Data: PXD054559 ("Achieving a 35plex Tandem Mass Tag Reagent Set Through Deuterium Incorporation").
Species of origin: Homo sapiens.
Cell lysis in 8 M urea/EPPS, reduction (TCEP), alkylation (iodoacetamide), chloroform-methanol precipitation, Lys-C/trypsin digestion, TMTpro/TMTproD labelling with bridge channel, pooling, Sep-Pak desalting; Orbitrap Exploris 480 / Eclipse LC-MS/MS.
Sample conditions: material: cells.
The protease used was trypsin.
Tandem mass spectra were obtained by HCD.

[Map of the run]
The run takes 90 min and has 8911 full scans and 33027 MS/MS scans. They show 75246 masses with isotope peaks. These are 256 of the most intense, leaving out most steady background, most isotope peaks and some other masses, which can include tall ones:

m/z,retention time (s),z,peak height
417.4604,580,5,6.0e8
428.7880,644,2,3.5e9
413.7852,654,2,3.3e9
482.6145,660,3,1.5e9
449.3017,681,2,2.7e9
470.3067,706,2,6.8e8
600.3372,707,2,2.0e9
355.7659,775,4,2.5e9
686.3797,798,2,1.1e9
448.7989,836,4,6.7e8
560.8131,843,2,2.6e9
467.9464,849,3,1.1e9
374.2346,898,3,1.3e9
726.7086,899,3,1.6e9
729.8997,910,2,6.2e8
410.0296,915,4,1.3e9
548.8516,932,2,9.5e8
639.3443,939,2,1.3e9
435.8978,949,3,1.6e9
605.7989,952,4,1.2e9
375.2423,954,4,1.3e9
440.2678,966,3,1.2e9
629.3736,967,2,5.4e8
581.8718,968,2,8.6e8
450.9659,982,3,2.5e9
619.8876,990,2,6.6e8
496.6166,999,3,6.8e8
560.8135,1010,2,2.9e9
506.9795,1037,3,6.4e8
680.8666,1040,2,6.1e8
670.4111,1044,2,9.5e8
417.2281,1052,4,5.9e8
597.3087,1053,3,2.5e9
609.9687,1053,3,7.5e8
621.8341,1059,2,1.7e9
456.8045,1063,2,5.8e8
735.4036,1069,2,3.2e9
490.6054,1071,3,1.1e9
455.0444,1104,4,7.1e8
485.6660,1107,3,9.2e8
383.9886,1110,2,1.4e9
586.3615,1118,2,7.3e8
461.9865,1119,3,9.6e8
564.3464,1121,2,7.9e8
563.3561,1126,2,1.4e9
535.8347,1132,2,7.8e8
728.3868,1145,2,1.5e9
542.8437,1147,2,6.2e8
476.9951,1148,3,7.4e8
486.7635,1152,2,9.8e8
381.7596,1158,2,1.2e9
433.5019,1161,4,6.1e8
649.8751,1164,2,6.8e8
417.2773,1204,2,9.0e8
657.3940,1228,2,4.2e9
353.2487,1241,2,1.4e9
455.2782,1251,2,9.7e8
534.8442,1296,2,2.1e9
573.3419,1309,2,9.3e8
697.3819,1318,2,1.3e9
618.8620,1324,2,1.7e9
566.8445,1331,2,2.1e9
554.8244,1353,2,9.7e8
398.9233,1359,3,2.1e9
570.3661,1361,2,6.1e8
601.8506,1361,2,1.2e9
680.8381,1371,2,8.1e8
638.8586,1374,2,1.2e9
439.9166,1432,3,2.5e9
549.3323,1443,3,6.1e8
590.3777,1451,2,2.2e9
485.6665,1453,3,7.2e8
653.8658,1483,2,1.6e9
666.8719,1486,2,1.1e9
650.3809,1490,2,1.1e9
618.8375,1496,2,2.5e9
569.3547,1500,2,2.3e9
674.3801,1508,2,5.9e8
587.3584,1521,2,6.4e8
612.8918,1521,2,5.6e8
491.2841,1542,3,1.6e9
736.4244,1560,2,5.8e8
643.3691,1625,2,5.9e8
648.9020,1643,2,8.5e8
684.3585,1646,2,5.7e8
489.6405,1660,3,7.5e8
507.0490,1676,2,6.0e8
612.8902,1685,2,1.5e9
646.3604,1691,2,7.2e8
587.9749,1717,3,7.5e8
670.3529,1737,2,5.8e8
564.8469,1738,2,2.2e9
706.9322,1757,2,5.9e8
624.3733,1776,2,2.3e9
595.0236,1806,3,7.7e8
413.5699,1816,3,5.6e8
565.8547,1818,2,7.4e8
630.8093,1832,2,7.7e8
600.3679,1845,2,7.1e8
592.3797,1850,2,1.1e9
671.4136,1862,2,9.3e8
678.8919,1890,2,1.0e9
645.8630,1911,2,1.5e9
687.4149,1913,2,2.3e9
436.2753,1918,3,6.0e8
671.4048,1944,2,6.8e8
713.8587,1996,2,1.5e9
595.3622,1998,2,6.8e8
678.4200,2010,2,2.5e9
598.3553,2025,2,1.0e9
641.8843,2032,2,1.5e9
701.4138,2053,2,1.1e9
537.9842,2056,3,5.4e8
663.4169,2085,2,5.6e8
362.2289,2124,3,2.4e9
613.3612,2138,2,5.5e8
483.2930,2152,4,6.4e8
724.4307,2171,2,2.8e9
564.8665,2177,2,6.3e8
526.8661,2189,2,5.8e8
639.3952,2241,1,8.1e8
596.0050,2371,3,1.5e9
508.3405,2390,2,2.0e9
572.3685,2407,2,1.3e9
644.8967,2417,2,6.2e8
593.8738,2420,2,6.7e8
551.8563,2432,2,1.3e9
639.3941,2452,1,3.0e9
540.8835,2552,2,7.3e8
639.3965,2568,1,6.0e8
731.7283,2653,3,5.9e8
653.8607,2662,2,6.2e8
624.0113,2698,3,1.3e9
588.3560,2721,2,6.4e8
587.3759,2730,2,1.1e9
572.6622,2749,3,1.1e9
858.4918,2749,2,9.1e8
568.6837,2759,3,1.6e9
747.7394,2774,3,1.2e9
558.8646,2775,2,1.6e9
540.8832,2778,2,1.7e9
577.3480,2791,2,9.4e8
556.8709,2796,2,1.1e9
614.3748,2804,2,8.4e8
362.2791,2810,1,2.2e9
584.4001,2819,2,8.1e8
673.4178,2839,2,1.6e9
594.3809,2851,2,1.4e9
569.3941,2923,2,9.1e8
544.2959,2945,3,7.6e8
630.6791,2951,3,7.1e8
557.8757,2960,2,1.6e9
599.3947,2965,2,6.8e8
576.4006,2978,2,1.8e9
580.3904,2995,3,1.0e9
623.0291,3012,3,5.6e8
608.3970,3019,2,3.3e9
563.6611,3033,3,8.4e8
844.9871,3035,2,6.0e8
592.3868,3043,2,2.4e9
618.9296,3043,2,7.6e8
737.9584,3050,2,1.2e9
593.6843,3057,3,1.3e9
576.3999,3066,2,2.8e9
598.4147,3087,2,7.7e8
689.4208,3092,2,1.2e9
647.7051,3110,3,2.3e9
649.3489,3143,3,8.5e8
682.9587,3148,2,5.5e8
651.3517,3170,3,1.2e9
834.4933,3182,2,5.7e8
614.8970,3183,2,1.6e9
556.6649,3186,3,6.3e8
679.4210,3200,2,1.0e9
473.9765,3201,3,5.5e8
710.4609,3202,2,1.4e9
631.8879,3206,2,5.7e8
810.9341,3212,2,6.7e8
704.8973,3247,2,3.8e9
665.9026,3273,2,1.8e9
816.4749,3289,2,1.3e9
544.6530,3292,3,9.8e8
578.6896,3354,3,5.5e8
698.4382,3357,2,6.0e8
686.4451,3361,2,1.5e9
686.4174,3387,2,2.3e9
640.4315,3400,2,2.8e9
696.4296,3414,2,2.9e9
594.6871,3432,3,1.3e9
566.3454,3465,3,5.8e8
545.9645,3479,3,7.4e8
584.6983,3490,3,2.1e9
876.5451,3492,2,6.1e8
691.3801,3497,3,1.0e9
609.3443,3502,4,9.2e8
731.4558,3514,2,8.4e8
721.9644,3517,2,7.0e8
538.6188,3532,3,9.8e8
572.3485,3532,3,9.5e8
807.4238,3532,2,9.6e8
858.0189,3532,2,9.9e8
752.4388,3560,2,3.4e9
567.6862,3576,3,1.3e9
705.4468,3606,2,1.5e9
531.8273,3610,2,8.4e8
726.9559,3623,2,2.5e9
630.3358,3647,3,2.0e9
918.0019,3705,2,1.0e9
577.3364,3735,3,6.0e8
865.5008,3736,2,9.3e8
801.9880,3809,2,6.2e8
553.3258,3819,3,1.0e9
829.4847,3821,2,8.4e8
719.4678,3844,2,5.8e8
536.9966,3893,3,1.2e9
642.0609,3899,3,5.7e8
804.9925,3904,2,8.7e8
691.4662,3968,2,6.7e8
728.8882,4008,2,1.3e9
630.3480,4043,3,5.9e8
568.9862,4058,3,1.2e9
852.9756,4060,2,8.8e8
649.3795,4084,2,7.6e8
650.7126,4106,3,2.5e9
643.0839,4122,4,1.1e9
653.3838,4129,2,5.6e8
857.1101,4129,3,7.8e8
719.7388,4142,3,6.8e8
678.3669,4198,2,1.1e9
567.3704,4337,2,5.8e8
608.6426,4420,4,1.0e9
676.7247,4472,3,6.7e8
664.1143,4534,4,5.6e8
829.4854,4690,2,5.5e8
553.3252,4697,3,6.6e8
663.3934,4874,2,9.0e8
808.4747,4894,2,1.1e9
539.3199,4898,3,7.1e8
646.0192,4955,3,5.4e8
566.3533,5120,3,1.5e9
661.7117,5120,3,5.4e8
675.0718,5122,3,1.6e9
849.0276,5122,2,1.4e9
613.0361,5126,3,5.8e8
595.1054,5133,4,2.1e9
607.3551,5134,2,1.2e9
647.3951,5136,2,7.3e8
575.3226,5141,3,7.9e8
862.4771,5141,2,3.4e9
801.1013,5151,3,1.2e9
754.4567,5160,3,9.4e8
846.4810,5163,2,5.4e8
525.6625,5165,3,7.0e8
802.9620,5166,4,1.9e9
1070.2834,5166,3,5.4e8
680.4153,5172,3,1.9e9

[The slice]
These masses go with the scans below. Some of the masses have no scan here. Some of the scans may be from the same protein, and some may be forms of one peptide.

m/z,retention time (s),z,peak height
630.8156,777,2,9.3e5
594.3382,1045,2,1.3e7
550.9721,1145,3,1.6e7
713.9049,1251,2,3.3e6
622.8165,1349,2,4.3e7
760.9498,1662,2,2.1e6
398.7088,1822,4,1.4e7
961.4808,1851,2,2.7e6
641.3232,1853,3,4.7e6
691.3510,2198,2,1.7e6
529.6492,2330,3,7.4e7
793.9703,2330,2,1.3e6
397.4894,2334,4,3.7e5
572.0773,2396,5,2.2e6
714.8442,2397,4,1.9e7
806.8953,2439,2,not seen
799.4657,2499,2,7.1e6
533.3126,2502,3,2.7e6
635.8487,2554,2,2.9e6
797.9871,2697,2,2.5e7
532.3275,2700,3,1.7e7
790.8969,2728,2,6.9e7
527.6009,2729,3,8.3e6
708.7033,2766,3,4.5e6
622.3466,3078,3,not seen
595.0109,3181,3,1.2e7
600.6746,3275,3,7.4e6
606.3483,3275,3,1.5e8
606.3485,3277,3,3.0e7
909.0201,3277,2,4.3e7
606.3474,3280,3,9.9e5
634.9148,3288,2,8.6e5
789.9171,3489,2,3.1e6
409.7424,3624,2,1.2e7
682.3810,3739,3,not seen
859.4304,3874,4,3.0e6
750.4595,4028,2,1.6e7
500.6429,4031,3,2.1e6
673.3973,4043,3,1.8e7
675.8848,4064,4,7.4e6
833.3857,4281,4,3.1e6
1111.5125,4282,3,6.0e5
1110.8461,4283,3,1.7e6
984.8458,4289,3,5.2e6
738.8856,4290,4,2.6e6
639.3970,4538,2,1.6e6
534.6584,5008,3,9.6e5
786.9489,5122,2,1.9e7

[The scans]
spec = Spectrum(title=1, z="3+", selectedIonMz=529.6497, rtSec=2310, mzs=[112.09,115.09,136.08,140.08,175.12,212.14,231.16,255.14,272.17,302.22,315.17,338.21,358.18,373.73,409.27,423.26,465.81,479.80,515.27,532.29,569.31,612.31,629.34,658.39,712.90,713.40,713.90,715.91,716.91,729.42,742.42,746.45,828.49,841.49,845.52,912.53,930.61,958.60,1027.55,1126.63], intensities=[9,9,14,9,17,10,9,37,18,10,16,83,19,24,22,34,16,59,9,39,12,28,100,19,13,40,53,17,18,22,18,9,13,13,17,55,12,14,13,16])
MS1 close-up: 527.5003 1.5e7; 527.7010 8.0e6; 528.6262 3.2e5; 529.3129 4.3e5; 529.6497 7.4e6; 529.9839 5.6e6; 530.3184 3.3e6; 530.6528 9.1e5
Assignment: (tmtpro)-RRLN(deam)ILEDPR (prob. 85%); or none of these (prob. 15%)
Annotation: 112.09: immonium R-17 | 175.12: y1 | 231.16: b1^2 | 255.14: y2-17 | 272.17: y2 | 423.26: b4^2 | 479.80: b5^2 | 658.39: b8^2 | 742.42: y6 | 828.49: b4-17 | 845.52: b4 | 958.60: b5 | 1126.63: y9

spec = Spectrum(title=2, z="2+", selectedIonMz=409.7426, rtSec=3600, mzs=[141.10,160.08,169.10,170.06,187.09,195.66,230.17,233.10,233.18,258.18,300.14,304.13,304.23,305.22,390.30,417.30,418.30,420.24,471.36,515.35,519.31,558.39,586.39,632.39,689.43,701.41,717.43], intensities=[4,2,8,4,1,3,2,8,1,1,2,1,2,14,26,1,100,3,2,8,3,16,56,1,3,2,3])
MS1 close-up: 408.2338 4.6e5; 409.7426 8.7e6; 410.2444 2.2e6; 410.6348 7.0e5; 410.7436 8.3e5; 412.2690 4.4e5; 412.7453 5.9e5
Assignment: no confident match

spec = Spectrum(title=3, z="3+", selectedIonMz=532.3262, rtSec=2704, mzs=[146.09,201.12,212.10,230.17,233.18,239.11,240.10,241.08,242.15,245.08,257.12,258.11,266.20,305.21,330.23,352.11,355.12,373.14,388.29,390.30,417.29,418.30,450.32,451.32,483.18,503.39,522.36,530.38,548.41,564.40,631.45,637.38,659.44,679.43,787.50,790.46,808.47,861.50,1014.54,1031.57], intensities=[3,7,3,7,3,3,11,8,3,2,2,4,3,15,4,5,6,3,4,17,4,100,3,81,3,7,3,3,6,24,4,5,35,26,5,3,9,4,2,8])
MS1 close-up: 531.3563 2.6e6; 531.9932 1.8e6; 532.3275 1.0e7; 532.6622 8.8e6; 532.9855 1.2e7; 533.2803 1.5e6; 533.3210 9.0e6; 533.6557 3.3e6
Assignment: (tmtpro)-LIQQEDIK(tmtpro) (prob. 99%)
Annotation: 240.10: internal-QE-18 | 242.15: internal-IQ | 245.08: internal-ED | 257.12: internal-QQ | 258.11: internal-QE | 305.21: intact tag | 355.12: internal-QED-18 | 373.14: internal-QED | 390.30: a1 | 418.30: b1 | 451.32: y1 | 503.39: a2 | 564.40: y2 | 631.45: a3 | 659.44: b3 | 679.43: y3 | 787.50: b4 | 790.46: y4-18 | 808.47: y4 | 1014.54: b6-17 | 1031.57: b6

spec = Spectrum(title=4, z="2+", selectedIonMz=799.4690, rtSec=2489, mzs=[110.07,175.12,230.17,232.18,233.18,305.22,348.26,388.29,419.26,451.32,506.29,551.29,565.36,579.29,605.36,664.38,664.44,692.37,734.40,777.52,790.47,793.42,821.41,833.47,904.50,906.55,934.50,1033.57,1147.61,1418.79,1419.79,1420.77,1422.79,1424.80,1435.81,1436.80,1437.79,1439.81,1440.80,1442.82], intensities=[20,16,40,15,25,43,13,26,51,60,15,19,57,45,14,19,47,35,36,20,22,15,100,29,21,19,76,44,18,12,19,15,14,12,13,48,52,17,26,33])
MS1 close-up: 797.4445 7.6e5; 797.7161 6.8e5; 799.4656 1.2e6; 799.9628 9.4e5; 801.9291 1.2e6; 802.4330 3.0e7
Assignment: (tmtpro)-NC(cam)IEIVNK(tmtpro) (prob. 99%)
Annotation: 305.22: intact tag | 419.26: b1 | 451.32: y1 | 551.29: a2 | 565.36: y2 | 579.29: b2 | 664.38: a3 | 664.44: y3 | 692.37: b3 | 777.52: y4 | 790.47: parent-18^2 | 793.42: a4 | 821.41: b4 | 906.55: y5 | 934.50: b5 | 1033.57: b6 | 1147.61: b7

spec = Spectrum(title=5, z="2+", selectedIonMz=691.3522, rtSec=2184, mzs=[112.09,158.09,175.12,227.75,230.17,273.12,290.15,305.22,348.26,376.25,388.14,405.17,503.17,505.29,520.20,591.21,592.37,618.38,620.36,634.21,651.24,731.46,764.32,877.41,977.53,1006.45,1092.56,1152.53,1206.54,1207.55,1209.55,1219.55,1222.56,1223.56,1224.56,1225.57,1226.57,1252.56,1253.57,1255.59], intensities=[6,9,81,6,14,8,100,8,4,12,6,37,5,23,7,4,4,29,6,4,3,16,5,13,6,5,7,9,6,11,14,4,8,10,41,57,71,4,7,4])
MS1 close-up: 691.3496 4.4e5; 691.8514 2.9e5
Assignment: (tmtpro)-AELIMDDDR (prob. 99%)
Annotation: 112.09: immonium R-17 | 158.09: y1-17 | 175.12: y1 | 273.12: y2-17 | 290.15: y2 | 305.22: intact tag | 348.26: a1 | 376.25: b1 | 388.14: y3-17 | 405.17: y3 | 503.17: y4-17 | 505.29: b2 | 520.20: y4 | 618.38: b3 | 634.21: y5-17 | 651.24: y5 | 731.46: b4 | 764.32: y6 | 877.41: y7 | 977.53: b6 | 1006.45: y8 | 1092.56: b7

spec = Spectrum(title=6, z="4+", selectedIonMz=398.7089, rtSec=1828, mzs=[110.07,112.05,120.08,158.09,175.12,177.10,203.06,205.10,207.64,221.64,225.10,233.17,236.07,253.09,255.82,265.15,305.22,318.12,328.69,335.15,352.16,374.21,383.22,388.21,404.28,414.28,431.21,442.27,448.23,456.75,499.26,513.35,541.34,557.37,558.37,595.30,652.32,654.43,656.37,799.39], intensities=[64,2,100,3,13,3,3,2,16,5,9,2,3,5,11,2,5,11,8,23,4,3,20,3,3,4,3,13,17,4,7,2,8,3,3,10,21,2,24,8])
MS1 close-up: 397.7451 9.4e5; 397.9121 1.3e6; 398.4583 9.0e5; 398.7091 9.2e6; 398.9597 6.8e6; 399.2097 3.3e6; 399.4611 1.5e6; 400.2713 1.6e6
Assignment: (tmtpro)-HVDHFGFIC(cam)R (prob. 99%)
Annotation: 110.07: immonium H | 120.08: immonium F | 158.09: y1-17 | 175.12: y1 | 177.10: internal-FG-28 | 205.10: internal-FG | 221.64: b1^2 | 225.10: internal-DH-28 | 253.09: internal-DH | 265.15: b4^3 | 305.22: intact tag | 318.12: y2-17 | 328.69: b3^2 | 335.15: y2 | 352.16: internal-VDH | 388.21: b4-18^2 | 414.28: a1 | 431.21: y3-17 | 442.27: b1 | 448.23: y3 | 499.26: b6^2 | 513.35: a2 | 541.34: b2 | 595.30: y4 | 652.32: y5 | 656.37: b3 | 799.39: y6

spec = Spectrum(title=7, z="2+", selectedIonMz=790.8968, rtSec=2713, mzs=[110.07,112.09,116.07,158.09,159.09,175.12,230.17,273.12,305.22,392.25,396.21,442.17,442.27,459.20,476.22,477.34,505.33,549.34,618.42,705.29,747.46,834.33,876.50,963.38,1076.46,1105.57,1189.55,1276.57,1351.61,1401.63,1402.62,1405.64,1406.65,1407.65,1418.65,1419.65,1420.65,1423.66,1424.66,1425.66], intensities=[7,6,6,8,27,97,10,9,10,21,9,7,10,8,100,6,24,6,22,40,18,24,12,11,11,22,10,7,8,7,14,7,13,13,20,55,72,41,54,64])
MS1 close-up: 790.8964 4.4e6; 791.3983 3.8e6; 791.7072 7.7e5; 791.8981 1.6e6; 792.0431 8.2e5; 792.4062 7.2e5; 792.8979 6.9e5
Assignment: (tmtpro)-SLIEEGGDWDR (prob. 99%)
Annotation: 112.09: immonium R-17 | 158.09: y1-17 | 159.09: immonium W | 175.12: y1 | 273.12: y2-17 | 305.22: intact tag | 392.25: b1 | 459.20: y3-17 | 476.22: y3 | 477.34: a2 | 505.33: b2 | 618.42: b3 | 705.29: y6 | 747.46: b4 | 834.33: y7 | 876.50: b5 | 963.38: y8 | 1076.46: y9 | 1105.57: b8 | 1189.55: y10

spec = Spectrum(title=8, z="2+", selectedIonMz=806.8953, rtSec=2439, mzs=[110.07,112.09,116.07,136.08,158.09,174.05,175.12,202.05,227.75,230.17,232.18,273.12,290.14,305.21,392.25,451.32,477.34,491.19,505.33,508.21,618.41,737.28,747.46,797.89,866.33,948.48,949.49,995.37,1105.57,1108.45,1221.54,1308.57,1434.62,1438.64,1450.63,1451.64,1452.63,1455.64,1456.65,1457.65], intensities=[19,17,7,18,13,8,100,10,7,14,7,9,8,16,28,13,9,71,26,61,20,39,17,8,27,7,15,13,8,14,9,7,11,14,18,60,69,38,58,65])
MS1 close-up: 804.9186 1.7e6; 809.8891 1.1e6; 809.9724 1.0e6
Compared with scan 7, this peptide measures about 32.00 Da heavier. Recurring here: scan 7's b1, b2, b3, b4, b8 and y1. Shifted by that mass: scan 7's y3 to 508.21, y6 to 737.28, y7 to 866.33, y8 to 995.37, y9 to 1108.45.
Assignment: (tmtpro)-SLIEEGGDW(diox)DR (prob. 90%)
Annotation: 112.09: immonium R-17 | 158.09: y1-17 | 175.12: y1 | 273.12: y2-17 | 290.14: y2 | 305.21: intact tag | 392.25: b1 | 477.34: a2 | 491.19: y3-17 | 505.33: b2 | 508.21: y3 | 618.41: b3 | 737.28: y6 | 747.46: b4 | 797.89: parent-18^2 | 866.33: y7 | 995.37: y8 | 1105.57: b8 | 1108.45: y9 | 1221.54: y10

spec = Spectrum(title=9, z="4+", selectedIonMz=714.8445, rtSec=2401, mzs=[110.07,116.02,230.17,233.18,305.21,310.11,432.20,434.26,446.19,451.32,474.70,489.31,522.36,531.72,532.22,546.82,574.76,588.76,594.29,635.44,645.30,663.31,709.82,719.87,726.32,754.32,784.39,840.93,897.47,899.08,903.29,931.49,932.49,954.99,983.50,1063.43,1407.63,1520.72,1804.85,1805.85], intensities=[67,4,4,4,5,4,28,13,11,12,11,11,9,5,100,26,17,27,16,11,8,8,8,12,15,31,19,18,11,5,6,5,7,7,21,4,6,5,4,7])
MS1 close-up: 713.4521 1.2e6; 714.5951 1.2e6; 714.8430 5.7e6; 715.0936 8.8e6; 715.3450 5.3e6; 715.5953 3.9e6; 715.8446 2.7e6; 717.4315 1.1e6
Assignment: (tmtpro)-EC(cam)C(cam)HGDLLEC(cam)ADDRADLAK(tmtpro) (prob. 99%)
Annotation: 110.07: immonium H | 305.21: intact tag | 310.11: internal-HGD | 434.26: b1 | 446.19: b4^2 | 451.32: y1 | 474.70: b5^2 | 489.31: y6^2 | 522.36: y2 | 532.22: b6^2 | 546.82: y7^2 | 588.76: b7^2 | 594.29: b2 | 635.44: y3 | 645.30: b8^2 | 709.82: b9^2 | 719.87: y10^2 | 726.32: a3 | 754.32: b3 | 784.39: y11^2 | 840.93: y12^2 | 897.47: y13^2 | 954.99: y14^2 | 983.50: y15^2 | 1063.43: b6

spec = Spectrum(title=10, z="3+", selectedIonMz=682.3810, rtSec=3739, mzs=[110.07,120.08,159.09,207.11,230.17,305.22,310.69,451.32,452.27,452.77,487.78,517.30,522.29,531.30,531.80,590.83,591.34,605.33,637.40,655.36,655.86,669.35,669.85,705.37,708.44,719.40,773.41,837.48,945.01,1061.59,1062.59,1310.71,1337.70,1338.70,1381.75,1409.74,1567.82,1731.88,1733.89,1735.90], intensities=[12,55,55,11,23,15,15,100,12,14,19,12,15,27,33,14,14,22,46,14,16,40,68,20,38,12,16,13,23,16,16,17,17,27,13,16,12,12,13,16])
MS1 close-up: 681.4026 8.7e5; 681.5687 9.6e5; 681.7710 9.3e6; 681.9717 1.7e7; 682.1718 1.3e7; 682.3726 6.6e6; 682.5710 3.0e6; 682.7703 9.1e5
Assignment: (tmtpro)-REEALASFEAWK(tmtpro) (prob. 99%)
Annotation: 120.08: immonium F | 159.09: immonium W | 305.22: intact tag | 310.69: y2-17^2 | 451.32: y1 | 452.27: b5^2 | 487.78: b6^2 | 522.29: b7-18^2 | 531.30: b7^2 | 531.80: b7^2+i | 637.40: y2 | 655.36: y9-17^2 | 655.86: y9-17^2+i | 669.35: b9^2 | 708.44: y3 | 719.40: b3 | 773.41: b4-17 | 837.48: y4 | 1061.59: b7 | 1062.59: b7+i | 1337.70: b9 | 1338.70: b9+i

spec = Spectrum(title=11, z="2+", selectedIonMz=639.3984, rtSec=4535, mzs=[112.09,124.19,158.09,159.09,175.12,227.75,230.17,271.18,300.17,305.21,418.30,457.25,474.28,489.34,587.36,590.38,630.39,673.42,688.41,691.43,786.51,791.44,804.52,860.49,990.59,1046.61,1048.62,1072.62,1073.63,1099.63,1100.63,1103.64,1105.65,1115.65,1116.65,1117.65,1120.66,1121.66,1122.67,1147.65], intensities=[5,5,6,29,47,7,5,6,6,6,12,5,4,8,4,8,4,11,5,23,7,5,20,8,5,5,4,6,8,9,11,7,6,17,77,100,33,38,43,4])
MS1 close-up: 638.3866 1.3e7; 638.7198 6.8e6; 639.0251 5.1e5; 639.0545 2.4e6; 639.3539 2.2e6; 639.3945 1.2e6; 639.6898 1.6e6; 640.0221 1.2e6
Assignment: (tmtpro)-LATTLWLR (prob. 99%)
Annotation: 112.09: immonium R-17 | 158.09: y1-17 | 159.09: immonium W | 175.12: y1 | 271.18: y2-17 | 305.21: intact tag | 418.30: b1 | 457.25: y3-17 | 474.28: y3 | 489.34: b2 | 587.36: y4 | 590.38: b3 | 630.39: parent-18^2 | 673.42: b4-18 | 688.41: y5 | 691.43: b4 | 786.51: b5-18 | 804.52: b5 | 860.49: y7 | 990.59: b6

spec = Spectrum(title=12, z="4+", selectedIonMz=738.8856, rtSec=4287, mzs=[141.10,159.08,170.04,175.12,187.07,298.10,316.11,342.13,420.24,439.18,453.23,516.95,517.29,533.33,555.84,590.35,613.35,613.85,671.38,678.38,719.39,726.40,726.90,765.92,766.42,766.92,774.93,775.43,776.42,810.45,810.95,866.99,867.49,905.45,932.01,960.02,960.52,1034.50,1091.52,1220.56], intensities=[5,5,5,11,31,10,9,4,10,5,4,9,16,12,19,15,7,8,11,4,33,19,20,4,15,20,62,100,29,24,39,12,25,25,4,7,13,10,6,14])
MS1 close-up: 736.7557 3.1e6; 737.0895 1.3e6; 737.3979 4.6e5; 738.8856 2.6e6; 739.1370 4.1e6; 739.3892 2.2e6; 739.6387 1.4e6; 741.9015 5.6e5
Assignment: (tmtpro)-DLGEGEEGELAPPEDLLGRPQALSR (prob. 99%)
Annotation: 159.08: internal-GE-28 | 175.12: y1 | 187.07: internal-GE | 298.10: internal-EGE-18 | 316.11: internal-EGE | 342.13: internal-PED | 420.24: b1 | 439.18: internal-PPED | 516.95: y14^3 | 517.29: y14^3+i | 533.33: b2 | 555.84: y10^2 | 590.35: b3 | 613.35: y11^2 | 613.85: y11^2+i | 671.38: y6 | 719.39: b4 | 726.40: y13^2 | 726.90: y13^2+i | 765.92: y14-18^2 | 766.42: y14-17^2 | 766.92: y14-17^2+i | 774.93: y14^2 | 775.43: y14^2+i | 776.42: b5 | 810.45: y15^2 | 810.95: y15^2+i | 866.99: y16^2 | 867.49: y8-17 | 905.45: b6 | 960.02: y18^2 | 960.52: y18^2+i | 1034.50: b7 | 1091.52: b8 | 1220.56: b9

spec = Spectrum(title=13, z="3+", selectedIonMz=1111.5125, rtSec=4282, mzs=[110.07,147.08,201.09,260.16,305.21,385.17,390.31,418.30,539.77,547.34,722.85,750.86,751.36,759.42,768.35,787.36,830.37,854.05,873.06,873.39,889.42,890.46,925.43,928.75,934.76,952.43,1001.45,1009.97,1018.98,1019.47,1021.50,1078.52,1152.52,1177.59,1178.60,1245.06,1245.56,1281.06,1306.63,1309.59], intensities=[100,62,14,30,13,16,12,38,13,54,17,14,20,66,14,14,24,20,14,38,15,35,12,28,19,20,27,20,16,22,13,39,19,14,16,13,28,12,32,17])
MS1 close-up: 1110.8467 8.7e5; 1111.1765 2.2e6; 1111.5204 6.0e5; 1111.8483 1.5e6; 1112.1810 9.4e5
Assignment: (tmtpro)-IEPDMMGVEHGFETASHEGEAGPSAEALQ as its M+2 isotope (prob. 90%)
Annotation: 110.07: immonium H | 147.08: y1 | 201.09: internal-EA | 260.16: y2 | 305.21: intact tag | 385.17: internal-PSAE | 390.31: a1 | 418.30: b1 | 547.34: b2 | 750.86: b11^2 | 751.36: b11^2+i | 759.42: b4 | 890.46: b5 | 1021.50: b6 | 1078.52: b7 | 1177.59: b8 | 1178.60: b8+i | 1306.63: b9

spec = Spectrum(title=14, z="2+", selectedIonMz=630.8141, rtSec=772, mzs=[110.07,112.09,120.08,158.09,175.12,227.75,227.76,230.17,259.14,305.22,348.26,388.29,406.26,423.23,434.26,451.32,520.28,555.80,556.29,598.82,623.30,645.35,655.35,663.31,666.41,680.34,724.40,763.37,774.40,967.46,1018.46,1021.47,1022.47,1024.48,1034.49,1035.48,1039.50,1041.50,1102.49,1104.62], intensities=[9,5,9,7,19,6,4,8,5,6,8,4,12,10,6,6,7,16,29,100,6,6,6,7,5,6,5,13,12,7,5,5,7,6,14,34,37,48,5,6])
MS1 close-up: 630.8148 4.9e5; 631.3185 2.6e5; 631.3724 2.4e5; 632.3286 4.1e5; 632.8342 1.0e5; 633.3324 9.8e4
Assignment: (tmtpro)-EM(ox)QEFTR (prob. 95%)
Annotation: 112.09: immonium R-17 | 120.08: immonium F | 158.09: y1-17 | 175.12: y1 | 259.14: y2-17 | 305.22: intact tag | 406.26: a1 | 423.23: y3 | 434.26: b1 | 598.82: parent-64^2 | 645.35: b3-64 | 663.31: y5-17 | 680.34: y5 | 763.37: y6-64 | 774.40: b4-64 | 967.46: b5-18

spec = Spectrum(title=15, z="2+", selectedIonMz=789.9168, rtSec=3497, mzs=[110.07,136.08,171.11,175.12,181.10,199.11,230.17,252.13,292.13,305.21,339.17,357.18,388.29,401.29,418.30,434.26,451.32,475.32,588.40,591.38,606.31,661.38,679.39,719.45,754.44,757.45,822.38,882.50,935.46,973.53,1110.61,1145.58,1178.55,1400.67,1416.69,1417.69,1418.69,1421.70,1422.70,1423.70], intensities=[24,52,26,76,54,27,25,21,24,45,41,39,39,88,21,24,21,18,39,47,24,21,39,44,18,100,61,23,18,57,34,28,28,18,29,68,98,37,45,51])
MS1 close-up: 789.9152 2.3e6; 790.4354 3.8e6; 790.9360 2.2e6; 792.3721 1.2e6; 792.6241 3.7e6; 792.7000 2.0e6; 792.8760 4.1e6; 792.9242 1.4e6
Assignment: (tmtpro)-EGDTDIQDLLR (prob. 99%)
Annotation: 175.12: y1 | 305.21: intact tag | 357.18: internal-DIQ | 401.29: y3 | 434.26: b1 | 606.31: b3 | 757.45: y6 | 822.38: b5 | 935.46: b6 | 973.53: y8 | 1145.58: y10 | 1178.55: b8

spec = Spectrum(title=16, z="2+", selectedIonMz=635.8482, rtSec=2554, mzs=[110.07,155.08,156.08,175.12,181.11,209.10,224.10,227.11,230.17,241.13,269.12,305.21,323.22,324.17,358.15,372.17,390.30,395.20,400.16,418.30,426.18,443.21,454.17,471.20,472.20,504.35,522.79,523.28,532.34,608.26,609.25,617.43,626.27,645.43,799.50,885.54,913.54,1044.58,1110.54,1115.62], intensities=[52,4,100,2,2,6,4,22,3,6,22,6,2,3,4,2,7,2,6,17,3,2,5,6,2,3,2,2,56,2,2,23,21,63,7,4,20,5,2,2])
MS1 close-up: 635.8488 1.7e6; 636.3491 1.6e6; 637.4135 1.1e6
Assignment: (tmtpro)-INIPGNMAH (prob. 99%)
Annotation: 110.07: immonium H | 155.08: internal-PG | 156.08: y1 | 209.10: y2-18 | 227.11: y2 | 269.12: internal-PGN | 305.21: intact tag | 358.15: y3 | 390.30: a1 | 400.16: internal-PGNM | 418.30: b1 | 471.20: internal-PGNMA | 472.20: y4 | 504.35: a2 | 532.34: b2 | 609.25: y6-17 | 617.43: a3 | 626.27: y6 | 645.43: b3 | 799.50: b5 | 885.54: a6 | 913.54: b6 | 1044.58: b7 | 1115.62: b8

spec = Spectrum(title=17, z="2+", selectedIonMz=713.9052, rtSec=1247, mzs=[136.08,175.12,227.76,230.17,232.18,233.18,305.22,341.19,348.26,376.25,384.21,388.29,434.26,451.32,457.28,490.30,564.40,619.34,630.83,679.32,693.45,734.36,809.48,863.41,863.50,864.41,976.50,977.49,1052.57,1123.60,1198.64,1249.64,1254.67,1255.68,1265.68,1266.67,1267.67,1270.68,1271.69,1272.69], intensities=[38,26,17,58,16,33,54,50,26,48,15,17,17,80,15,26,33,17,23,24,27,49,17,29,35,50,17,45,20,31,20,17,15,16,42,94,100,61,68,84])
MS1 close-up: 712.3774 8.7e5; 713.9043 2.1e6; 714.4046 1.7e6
Assignment: (tmtpro)-ANEDELK(tmtpro) (prob. 70%); or (tmtpro)-ANEDEIK(tmtpro) (prob. 25%)
I/L variants: identical fragment masses.
Annotation, assuming the first: 305.22: intact tag | 348.26: a1 | 376.25: b1 | 451.32: y1 | 490.30: b2 | 564.40: y2 | 619.34: b3 | 693.45: y3 | 734.36: b4 | 863.41: b5 | 976.50: b6

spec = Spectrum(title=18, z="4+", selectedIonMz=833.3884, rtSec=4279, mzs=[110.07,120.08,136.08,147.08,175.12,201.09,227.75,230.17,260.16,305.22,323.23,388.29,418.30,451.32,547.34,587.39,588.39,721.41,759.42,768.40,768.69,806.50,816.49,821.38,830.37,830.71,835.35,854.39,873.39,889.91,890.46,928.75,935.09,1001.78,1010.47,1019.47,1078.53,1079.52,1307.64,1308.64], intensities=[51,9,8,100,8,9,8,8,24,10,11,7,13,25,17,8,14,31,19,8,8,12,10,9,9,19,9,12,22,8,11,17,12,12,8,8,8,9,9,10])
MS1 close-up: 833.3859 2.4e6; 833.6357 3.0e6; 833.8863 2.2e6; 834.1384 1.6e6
Assignment: (tmtpro)-IEPDMMGVEHGFETASHEGEAGPSAEALQ (prob. 90%)
Annotation: 110.07: immonium H | 120.08: immonium F | 147.08: y1 | 201.09: internal-EA | 260.16: y2 | 305.22: intact tag | 418.30: b1 | 547.34: b2 | 759.42: b4 | 890.46: b5 | 1078.53: b7 | 1079.52: b7+i

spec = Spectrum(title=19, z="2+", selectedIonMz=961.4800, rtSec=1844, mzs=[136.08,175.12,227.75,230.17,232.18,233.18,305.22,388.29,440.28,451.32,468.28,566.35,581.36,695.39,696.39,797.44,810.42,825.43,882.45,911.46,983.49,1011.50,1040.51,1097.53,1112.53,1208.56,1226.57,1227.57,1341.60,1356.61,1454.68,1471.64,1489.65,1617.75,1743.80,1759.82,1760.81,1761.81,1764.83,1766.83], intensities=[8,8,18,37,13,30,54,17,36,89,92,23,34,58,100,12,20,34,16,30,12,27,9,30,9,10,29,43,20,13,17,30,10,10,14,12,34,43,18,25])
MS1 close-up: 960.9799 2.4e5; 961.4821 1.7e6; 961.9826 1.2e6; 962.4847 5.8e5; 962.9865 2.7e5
Assignment: (tmtpro)-YLDEGETDEDK(tmtpro) (prob. 99%)
Annotation: 136.08: immonium Y | 305.22: intact tag | 440.28: a1 | 451.32: y1 | 468.28: b1 | 566.35: y2 | 581.36: b2 | 695.39: y3 | 696.39: b3 | 797.44: a4 | 810.42: y4 | 825.43: b4 | 882.45: b5 | 911.46: y5 | 983.49: a6 | 1011.50: b6 | 1040.51: y6 | 1097.53: y7 | 1112.53: b7 | 1208.56: y8-18 | 1226.57: y8 | 1227.57: b8 | 1341.60: y9 | 1356.61: b9 | 1454.68: y10 | 1471.64: b10

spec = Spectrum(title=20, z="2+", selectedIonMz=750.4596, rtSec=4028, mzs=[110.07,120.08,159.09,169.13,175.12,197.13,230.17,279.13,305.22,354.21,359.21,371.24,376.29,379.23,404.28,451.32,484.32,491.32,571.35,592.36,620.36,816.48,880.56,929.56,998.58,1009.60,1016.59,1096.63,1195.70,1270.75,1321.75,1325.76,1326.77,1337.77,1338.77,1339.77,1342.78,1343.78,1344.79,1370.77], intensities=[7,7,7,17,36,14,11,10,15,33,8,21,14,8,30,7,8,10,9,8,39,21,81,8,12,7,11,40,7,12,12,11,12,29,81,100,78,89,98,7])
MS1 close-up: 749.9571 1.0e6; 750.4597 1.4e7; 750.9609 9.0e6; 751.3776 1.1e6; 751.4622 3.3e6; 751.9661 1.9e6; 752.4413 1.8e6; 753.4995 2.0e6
Assignment: (tmtpro)-VSEPVLSLPVR (prob. 99%)
Annotation: 175.12: y1 | 305.22: intact tag | 354.21: y3-17 | 371.24: y3 | 376.29: a1 | 404.28: b1 | 484.32: y4 | 491.32: b2 | 571.35: y5 | 592.36: a3 | 620.36: b3 | 816.48: b5 | 880.56: y8 | 929.56: b6 | 998.58: b7-18 | 1009.60: y9 | 1016.59: b7 | 1096.63: y10

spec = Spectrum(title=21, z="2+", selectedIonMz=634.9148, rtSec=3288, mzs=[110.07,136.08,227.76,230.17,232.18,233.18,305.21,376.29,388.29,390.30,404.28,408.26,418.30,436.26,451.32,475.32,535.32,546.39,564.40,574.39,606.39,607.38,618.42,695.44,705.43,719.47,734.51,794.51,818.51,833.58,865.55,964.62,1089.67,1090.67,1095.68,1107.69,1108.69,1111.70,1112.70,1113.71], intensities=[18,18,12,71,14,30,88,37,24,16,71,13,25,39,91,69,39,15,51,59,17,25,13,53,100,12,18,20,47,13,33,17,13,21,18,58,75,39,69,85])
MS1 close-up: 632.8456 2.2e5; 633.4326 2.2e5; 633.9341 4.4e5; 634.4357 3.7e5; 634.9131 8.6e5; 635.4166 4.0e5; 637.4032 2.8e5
Assignment: no peptide assigned

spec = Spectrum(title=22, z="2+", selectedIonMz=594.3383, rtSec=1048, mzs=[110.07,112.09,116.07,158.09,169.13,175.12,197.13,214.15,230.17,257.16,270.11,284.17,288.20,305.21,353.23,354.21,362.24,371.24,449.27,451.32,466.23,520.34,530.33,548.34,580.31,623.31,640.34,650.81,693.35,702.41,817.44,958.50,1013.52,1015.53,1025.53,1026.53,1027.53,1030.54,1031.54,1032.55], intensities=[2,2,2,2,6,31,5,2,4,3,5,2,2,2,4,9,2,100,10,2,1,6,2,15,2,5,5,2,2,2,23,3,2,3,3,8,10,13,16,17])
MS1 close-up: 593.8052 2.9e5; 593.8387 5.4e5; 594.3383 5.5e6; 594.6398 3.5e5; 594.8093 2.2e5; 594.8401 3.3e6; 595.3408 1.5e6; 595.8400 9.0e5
Assignment: (tmtpro)-GSVPGDPVR (prob. 99%)
Annotation: 112.09: immonium R-17 | 158.09: y1-17 | 169.13: internal-VP-28 | 175.12: y1 | 197.13: internal-VP | 257.16: y2-17 | 270.11: internal-PGD | 305.21: intact tag | 353.23: y3-18 | 354.21: y3-17 | 362.24: b1 | 371.24: y3 | 449.27: b2 | 466.23: internal-PGDPV | 520.34: a3 | 530.33: b3-18 | 548.34: b3 | 623.31: y6-17 | 640.34: y6 | 702.41: b5 | 817.44: b6

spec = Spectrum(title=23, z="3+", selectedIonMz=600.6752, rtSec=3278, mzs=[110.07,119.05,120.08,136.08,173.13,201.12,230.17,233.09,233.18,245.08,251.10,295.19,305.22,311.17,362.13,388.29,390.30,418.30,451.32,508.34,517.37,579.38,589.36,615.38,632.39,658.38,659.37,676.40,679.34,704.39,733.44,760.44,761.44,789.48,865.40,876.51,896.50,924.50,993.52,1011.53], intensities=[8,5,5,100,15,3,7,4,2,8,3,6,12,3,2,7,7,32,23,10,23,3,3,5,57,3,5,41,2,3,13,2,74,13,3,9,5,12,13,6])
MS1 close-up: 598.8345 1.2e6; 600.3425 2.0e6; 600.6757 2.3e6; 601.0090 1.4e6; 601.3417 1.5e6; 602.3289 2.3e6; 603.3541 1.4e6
Assignment: (tmtpro)-LVDEYSLN(-nh3)AGK(tmtpro) (prob. 75%); or none of these (prob. 25%)
Annotation: 136.08: immonium Y | 173.13: internal-SL-28 | 201.12: internal-SL | 233.09: internal-YS-18 | 245.08: internal-DE | 251.10: internal-YS | 305.22: intact tag | 390.30: a1 | 418.30: b1 | 451.32: y1 | 508.34: y2 | 517.37: b2 | 579.38: y3 | 632.39: b3 | 658.38: y4-18 | 659.37: y4-17 | 676.40: y4 | 733.44: a4 | 761.44: b4 | 789.48: y5 | 876.51: y6 | 896.50: a5 | 924.50: b5 | 993.52: b6-18 | 1011.53: b6

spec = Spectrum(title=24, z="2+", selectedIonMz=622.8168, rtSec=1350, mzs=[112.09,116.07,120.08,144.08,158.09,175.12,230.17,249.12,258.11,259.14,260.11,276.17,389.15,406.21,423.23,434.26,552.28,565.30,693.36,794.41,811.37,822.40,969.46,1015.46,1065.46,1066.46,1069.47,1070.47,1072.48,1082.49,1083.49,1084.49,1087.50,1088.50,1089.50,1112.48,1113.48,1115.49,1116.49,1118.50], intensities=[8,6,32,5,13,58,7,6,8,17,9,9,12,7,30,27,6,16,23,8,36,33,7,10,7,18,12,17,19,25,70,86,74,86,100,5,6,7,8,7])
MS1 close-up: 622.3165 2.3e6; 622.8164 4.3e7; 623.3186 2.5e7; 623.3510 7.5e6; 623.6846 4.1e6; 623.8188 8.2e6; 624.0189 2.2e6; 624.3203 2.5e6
Against scan 14, this peptide measures about 15.99 Da lighter. Recurring here: that scan's b1, y1 and y3.
Assignment: (tmtpro)-EMQEFTR (prob. 99%)
Annotation: 112.09: immonium R-17 | 120.08: immonium F | 158.09: y1-17 | 175.12: y1 | 259.14: y2-17 | 276.17: y2 | 389.15: internal-MQE | 406.21: y3-17 | 423.23: y3 | 434.26: b1 | 552.28: y4 | 565.30: b2 | 693.36: b3 | 811.37: y6 | 822.40: b4 | 969.46: b5

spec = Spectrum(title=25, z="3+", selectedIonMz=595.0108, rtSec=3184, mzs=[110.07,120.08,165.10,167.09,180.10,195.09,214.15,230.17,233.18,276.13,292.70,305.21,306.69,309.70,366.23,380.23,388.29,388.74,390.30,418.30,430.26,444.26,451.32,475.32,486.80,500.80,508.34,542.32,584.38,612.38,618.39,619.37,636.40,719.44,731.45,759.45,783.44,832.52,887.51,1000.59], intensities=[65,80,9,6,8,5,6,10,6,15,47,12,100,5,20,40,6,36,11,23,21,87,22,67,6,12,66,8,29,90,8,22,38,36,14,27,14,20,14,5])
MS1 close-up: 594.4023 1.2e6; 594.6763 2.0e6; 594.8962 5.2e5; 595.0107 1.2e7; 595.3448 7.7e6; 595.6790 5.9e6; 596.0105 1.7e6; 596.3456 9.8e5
Assignment: (tmtpro)-IGHFQLM(ox)QGK(tmtpro) (prob. 99%)
Annotation: 110.07: immonium H | 120.08: immonium F | 167.09: internal-GH-28 | 195.09: internal-GH | 276.13: internal-FQ | 305.21: intact tag | 306.69: b3^2 | 380.23: b4^2 | 390.30: a1 | 418.30: b1 | 444.26: b5^2 | 451.32: y1 | 475.32: b2 | 500.80: b6^2 | 508.34: y2 | 584.38: a3 | 612.38: b3 | 618.39: y3-18 | 619.37: y3-17 | 636.40: y3 | 719.44: y4-64 | 731.45: a4 | 759.45: b4 | 783.44: y4 | 832.52: y5-64 | 887.51: b5 | 1000.59: b6

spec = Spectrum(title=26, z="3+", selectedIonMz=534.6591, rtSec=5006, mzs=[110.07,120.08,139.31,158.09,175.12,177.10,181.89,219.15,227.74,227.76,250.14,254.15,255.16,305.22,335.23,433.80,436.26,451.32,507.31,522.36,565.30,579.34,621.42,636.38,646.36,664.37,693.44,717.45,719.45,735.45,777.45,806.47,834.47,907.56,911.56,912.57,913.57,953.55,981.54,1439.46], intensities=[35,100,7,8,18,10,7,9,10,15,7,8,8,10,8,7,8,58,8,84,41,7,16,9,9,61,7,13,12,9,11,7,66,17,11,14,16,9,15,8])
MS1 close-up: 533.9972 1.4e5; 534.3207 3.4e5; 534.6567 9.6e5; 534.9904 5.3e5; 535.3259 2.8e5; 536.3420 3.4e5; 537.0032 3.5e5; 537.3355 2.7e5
Assignment: (tmtpro)-MEVLGFVAK(tmtpro) (prob. 99%)
Annotation: 120.08: immonium F | 305.22: intact tag | 436.26: b1 | 451.32: y1 | 522.36: y2 | 565.30: b2 | 621.42: y3 | 636.38: a3 | 646.36: b3-18 | 664.37: b3 | 777.45: b4 | 834.47: b5 | 953.55: a6 | 981.54: b6

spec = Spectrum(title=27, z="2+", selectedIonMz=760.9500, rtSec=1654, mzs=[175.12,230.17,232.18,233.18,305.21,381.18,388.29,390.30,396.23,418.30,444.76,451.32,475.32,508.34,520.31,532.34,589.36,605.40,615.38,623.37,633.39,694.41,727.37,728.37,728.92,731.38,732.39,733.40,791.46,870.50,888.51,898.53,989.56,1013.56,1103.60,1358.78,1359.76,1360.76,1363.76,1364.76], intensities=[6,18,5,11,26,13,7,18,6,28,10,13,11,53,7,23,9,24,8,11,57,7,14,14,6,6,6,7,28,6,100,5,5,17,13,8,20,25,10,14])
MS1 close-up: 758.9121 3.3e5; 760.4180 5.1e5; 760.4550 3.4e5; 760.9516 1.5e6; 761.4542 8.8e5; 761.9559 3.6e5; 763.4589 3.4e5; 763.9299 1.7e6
Assignment: (tmtpro)-LGGTPPADGK(tmtpro) (prob. 99%)
Annotation: 305.21: intact tag | 381.18: internal-PPAD | 390.30: a1 | 396.23: y5^2 | 418.30: b1 | 444.76: y6^2 | 451.32: y1 | 475.32: b2 | 508.34: y2 | 532.34: b3 | 605.40: a4 | 615.38: b4-18 | 623.37: y3 | 633.39: b4 | 694.41: y4 | 791.46: y5 | 870.50: y6-18 | 888.51: y6 | 898.53: b7 | 989.56: y7 | 1013.56: b8 | 1103.60: y9

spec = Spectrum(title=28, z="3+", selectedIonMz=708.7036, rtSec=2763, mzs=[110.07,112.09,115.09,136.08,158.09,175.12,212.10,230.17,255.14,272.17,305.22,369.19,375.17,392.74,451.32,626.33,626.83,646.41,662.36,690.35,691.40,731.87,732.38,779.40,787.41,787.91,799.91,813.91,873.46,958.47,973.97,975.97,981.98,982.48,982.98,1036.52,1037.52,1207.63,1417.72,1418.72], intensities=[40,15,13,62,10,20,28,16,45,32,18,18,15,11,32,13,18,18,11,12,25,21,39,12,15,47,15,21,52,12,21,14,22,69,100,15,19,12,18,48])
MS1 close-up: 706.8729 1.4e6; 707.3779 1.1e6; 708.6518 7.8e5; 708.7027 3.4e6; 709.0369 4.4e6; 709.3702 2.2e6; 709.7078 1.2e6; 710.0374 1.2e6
Assignment: (tmtpro)-MDRPNGLYPNYLNPR (prob. 99%)
Annotation: 112.09: immonium R-17 | 136.08: immonium Y | 158.09: y1-17 | 175.12: y1 | 255.14: y2-17 | 272.17: y2 | 305.22: intact tag | 369.19: y3-17 | 375.17: internal-YPN | 626.33: b8^2 | 626.83: b8^2+i | 662.36: y5 | 690.35: b3-17 | 731.87: b10^2 | 787.41: y13^2 | 873.46: y7 | 958.47: b6-17 | 1036.52: y8 | 1037.52: y8+i | 1417.72: y12

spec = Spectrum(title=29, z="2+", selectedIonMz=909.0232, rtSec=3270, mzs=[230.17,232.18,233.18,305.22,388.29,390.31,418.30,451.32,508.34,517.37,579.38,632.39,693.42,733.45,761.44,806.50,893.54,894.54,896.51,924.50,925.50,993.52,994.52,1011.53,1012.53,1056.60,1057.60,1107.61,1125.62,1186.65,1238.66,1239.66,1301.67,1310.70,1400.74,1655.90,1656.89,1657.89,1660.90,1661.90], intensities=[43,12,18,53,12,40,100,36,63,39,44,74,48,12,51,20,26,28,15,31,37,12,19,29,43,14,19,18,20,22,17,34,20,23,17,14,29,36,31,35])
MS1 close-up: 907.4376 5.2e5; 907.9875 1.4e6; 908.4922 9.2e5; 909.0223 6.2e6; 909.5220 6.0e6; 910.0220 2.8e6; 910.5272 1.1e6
Assignment: (tmtpro)-LVDEYSLNAGK(tmtpro) (prob. 99%)
Annotation: 305.22: intact tag | 390.31: a1 | 418.30: b1 | 451.32: y1 | 508.34: y2 | 517.37: b2 | 579.38: y3 | 632.39: b3 | 693.42: y4 | 761.44: b4 | 806.50: y5 | 893.54: y6 | 894.54: y6+i | 896.51: a5 | 924.50: b5 | 993.52: b6-18 | 1011.53: b6 | 1056.60: y7 | 1238.66: b8

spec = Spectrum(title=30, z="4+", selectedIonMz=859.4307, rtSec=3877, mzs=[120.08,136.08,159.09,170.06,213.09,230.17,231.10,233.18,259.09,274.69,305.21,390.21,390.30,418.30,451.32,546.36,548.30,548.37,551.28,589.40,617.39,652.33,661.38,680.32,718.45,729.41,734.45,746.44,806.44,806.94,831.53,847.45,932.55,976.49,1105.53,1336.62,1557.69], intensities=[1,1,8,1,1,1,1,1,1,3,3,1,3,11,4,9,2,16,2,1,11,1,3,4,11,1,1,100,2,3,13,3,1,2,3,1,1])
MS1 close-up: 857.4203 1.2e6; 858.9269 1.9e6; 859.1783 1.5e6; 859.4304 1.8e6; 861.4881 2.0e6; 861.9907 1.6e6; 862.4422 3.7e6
Assignment: (tmtpro)-QDLGEEETEETQQPPLGGEEPTWPK(tmtpro) as its M+2 isotope (prob. 90%)
Annotation: 159.09: immonium W | 274.69: y2^2 | 305.21: intact tag | 451.32: y1 | 548.30: b2 | 548.37: y2 | 551.28: internal-PPLGGE | 661.38: b3 | 734.45: y3 | 806.44: y12^2 | 806.94: y12^2+i | 847.45: b5 | 932.55: y5 | 976.49: b6 | 1105.53: b7

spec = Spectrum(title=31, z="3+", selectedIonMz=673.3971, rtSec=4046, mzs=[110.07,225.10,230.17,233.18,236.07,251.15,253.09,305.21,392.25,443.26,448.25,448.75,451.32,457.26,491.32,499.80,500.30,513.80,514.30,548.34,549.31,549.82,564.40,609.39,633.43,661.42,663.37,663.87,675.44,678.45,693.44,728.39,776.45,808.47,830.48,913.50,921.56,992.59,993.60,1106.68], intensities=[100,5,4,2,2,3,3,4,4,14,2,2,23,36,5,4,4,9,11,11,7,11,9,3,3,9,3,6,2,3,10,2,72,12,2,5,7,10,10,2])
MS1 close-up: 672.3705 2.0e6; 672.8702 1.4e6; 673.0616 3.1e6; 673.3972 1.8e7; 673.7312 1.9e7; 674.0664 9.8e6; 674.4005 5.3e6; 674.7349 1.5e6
Assignment: (tmtpro)-SVGIDHLALDEIK(tmtpro) (prob. 99%)
Annotation: 110.07: immonium H | 225.10: internal-DH-28 | 251.15: internal-HL | 253.09: internal-DH | 305.21: intact tag | 392.25: b1 | 448.25: b6-18^2 | 448.75: b6-18^2+i | 451.32: y1 | 457.26: b6^2 | 491.32: b2 | 513.80: b7^2 | 514.30: b7^2+i | 548.34: b3 | 549.31: b8^2 | 564.40: y2 | 633.43: a4 | 661.42: b4 | 663.37: b10^2 | 675.44: y3-18 | 693.44: y3 | 776.45: b5 | 808.47: y4 | 913.50: b6 | 921.56: y5 | 992.59: y6 | 993.60: y6+i

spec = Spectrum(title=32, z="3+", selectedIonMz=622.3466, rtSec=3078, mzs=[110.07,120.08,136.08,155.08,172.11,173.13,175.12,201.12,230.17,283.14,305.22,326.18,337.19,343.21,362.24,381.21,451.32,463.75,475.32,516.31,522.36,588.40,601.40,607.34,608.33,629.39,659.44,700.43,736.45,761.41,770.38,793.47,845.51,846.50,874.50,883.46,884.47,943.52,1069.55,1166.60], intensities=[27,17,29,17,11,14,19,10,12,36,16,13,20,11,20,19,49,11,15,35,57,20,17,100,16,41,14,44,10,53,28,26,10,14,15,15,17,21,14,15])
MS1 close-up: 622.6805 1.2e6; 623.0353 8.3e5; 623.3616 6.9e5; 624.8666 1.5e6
Assignment: (tmtpro)-GPGLAPGQIYTYPAR (prob. 50%); or (tmtpro)-GPGLAPGQLYTYPAR (prob. 50%)
I/L variants: identical fragment masses.
Annotation, assuming the first: 136.08: immonium Y | 172.11: y3^2 | 175.12: y1 | 283.14: internal-PGQ | 305.22: intact tag | 326.18: y3-17 | 343.21: y3 | 362.24: b1 | 516.31: b3 | 601.40: a4 | 629.39: b4 | 700.43: b5 | 770.38: y6 | 883.46: y7 | 884.47: y7+i

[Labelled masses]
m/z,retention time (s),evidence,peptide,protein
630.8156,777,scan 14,(tmtpro)-EM(ox)QEFTR,HIRIP3
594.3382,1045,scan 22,(tmtpro)-GSVPGDPVR,UBE2Q1
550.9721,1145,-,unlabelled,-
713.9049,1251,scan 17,(tmtpro)-ANEDELK(tmtpro) (I or L uncertain),PSMD6 (or a close relative)
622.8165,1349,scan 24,(tmtpro)-EMQEFTR,HIRIP3
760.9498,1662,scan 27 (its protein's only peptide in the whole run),(tmtpro)-LGGTPPADGK(tmtpro),ZBTB9 (rests on one peptide)
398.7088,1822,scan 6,(tmtpro)-HVDHFGFIC(cam)R,TBC1D4 (or a close relative)
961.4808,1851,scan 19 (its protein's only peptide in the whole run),(tmtpro)-YLDEGETDEDK(tmtpro),METTL14 (rests on one peptide)
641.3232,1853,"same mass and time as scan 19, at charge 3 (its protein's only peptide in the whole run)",(tmtpro)-YLDEGETDEDK(tmtpro),METTL14 (rests on one peptide)
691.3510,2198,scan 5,(tmtpro)-AELIMDDDR,MAP9
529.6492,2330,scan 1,(tmtpro)-RRLN(deam)ILEDPR,DPF1
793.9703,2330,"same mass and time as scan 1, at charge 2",(tmtpro)-RRLN(deam)ILEDPR,DPF1
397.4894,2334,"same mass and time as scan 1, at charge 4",(tmtpro)-RRLN(deam)ILEDPR,DPF1
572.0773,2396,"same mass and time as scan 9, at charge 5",(tmtpro)-EC(cam)C(cam)HGDLLEC(cam)ADDRADLAK(tmtpro),"ALB of Bos taurus, a contaminant"
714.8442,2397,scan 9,(tmtpro)-EC(cam)C(cam)HGDLLEC(cam)ADDRADLAK(tmtpro),"ALB of Bos taurus, a contaminant"
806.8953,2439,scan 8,(tmtpro)-SLIEEGGDW(diox)DR,PSMD6
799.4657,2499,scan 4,(tmtpro)-NC(cam)IEIVNK(tmtpro),UFL1
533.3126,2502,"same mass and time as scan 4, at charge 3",(tmtpro)-NC(cam)IEIVNK(tmtpro),UFL1
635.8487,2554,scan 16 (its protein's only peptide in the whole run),(tmtpro)-INIPGNMAH,PHRF1 (rests on one peptide)
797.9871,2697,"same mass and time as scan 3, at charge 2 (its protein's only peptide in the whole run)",(tmtpro)-LIQQEDIK(tmtpro),L2HGDH (rests on one peptide)
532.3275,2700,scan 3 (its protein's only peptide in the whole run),(tmtpro)-LIQQEDIK(tmtpro),L2HGDH (rests on one peptide)
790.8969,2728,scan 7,(tmtpro)-SLIEEGGDWDR,PSMD6
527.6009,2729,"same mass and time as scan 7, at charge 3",(tmtpro)-SLIEEGGDWDR,PSMD6
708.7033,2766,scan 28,(tmtpro)-MDRPNGLYPNYLNPR,MAN1A2
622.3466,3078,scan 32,(tmtpro)-GPGLAPGQIYTYPAR (I or L uncertain),DPF1 (or a close relative)
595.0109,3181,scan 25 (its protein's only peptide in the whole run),(tmtpro)-IGHFQLM(ox)QGK(tmtpro),IVD (rests on one peptide)
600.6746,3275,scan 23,(tmtpro)-LVDEYSLN(-nh3)AGK(tmtpro) (uncertain),"HK1, if the peptide is right"
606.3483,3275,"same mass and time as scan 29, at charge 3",(tmtpro)-LVDEYSLNAGK(tmtpro),HK1
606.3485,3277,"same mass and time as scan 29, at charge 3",(tmtpro)-LVDEYSLNAGK(tmtpro),HK1
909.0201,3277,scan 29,(tmtpro)-LVDEYSLNAGK(tmtpro),HK1
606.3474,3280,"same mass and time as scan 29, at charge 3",(tmtpro)-LVDEYSLNAGK(tmtpro),HK1
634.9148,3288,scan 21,unlabelled,-
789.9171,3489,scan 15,(tmtpro)-EGDTDIQDLLR,TNKS
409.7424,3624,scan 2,unlabelled,-
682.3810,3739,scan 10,(tmtpro)-REEALASFEAWK(tmtpro),MAP9
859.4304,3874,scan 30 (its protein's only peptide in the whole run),(tmtpro)-QDLGEEETEETQQPPLGGEEPTWPK(tmtpro) as its M+2 isotope,SPG7 (rests on one peptide)
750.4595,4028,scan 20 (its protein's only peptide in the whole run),(tmtpro)-VSEPVLSLPVR,ALKBH5 (rests on one peptide)
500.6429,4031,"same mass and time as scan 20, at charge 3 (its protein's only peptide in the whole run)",(tmtpro)-VSEPVLSLPVR,ALKBH5 (rests on one peptide)
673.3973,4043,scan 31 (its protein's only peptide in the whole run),(tmtpro)-SVGIDHLALDEIK(tmtpro),GRHPR (rests on one peptide)
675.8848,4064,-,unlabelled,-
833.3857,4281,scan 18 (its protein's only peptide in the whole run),(tmtpro)-IEPDMMGVEHGFETASHEGEAGPSAEALQ,NACC1 (rests on one peptide)
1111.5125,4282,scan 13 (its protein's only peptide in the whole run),(tmtpro)-IEPDMMGVEHGFETASHEGEAGPSAEALQ as its M+2 isotope,NACC1 (rests on one peptide)
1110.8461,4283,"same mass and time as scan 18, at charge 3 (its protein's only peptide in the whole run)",(tmtpro)-IEPDMMGVEHGFETASHEGEAGPSAEALQ,NACC1 (rests on one peptide)
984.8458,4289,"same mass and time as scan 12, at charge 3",(tmtpro)-DLGEGEEGELAPPEDLLGRPQALSR,RETREG2
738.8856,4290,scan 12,(tmtpro)-DLGEGEEGELAPPEDLLGRPQALSR,RETREG2
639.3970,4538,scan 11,(tmtpro)-LATTLWLR,RETREG2
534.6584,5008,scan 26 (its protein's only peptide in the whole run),(tmtpro)-MEVLGFVAK(tmtpro),MAGEF1 (rests on one peptide)
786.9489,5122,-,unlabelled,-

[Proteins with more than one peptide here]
- Scans 1 and 32: 2 peptides of Zinc finger protein neuro-d4 (DPF1, Q92782). These scans cover residues 62-76 and 82-91 of its 387 residues. 1 of the peptides could also come from a close relative.
- Scans 5 and 10: 2 peptides of Microtubule-associated protein 9 (MAP9, Q49MG5). These scans cover residues 319-327 and 466-477 of its 647 residues.
- Scans 7, 8 and 17: 2 peptides of 26S proteasome non-ATPase regulatory subunit 6 (PSMD6, Q15008). These scans cover residues 76-82 and 166-176 of its 389 residues. 1 of the peptides could also come from a close relative.
- Scans 11 and 12: 2 peptides of Reticulophagy regulator 2 (RETREG2, Q8NC44). These scans cover residues 52-59 and 356-380 of its 543 residues.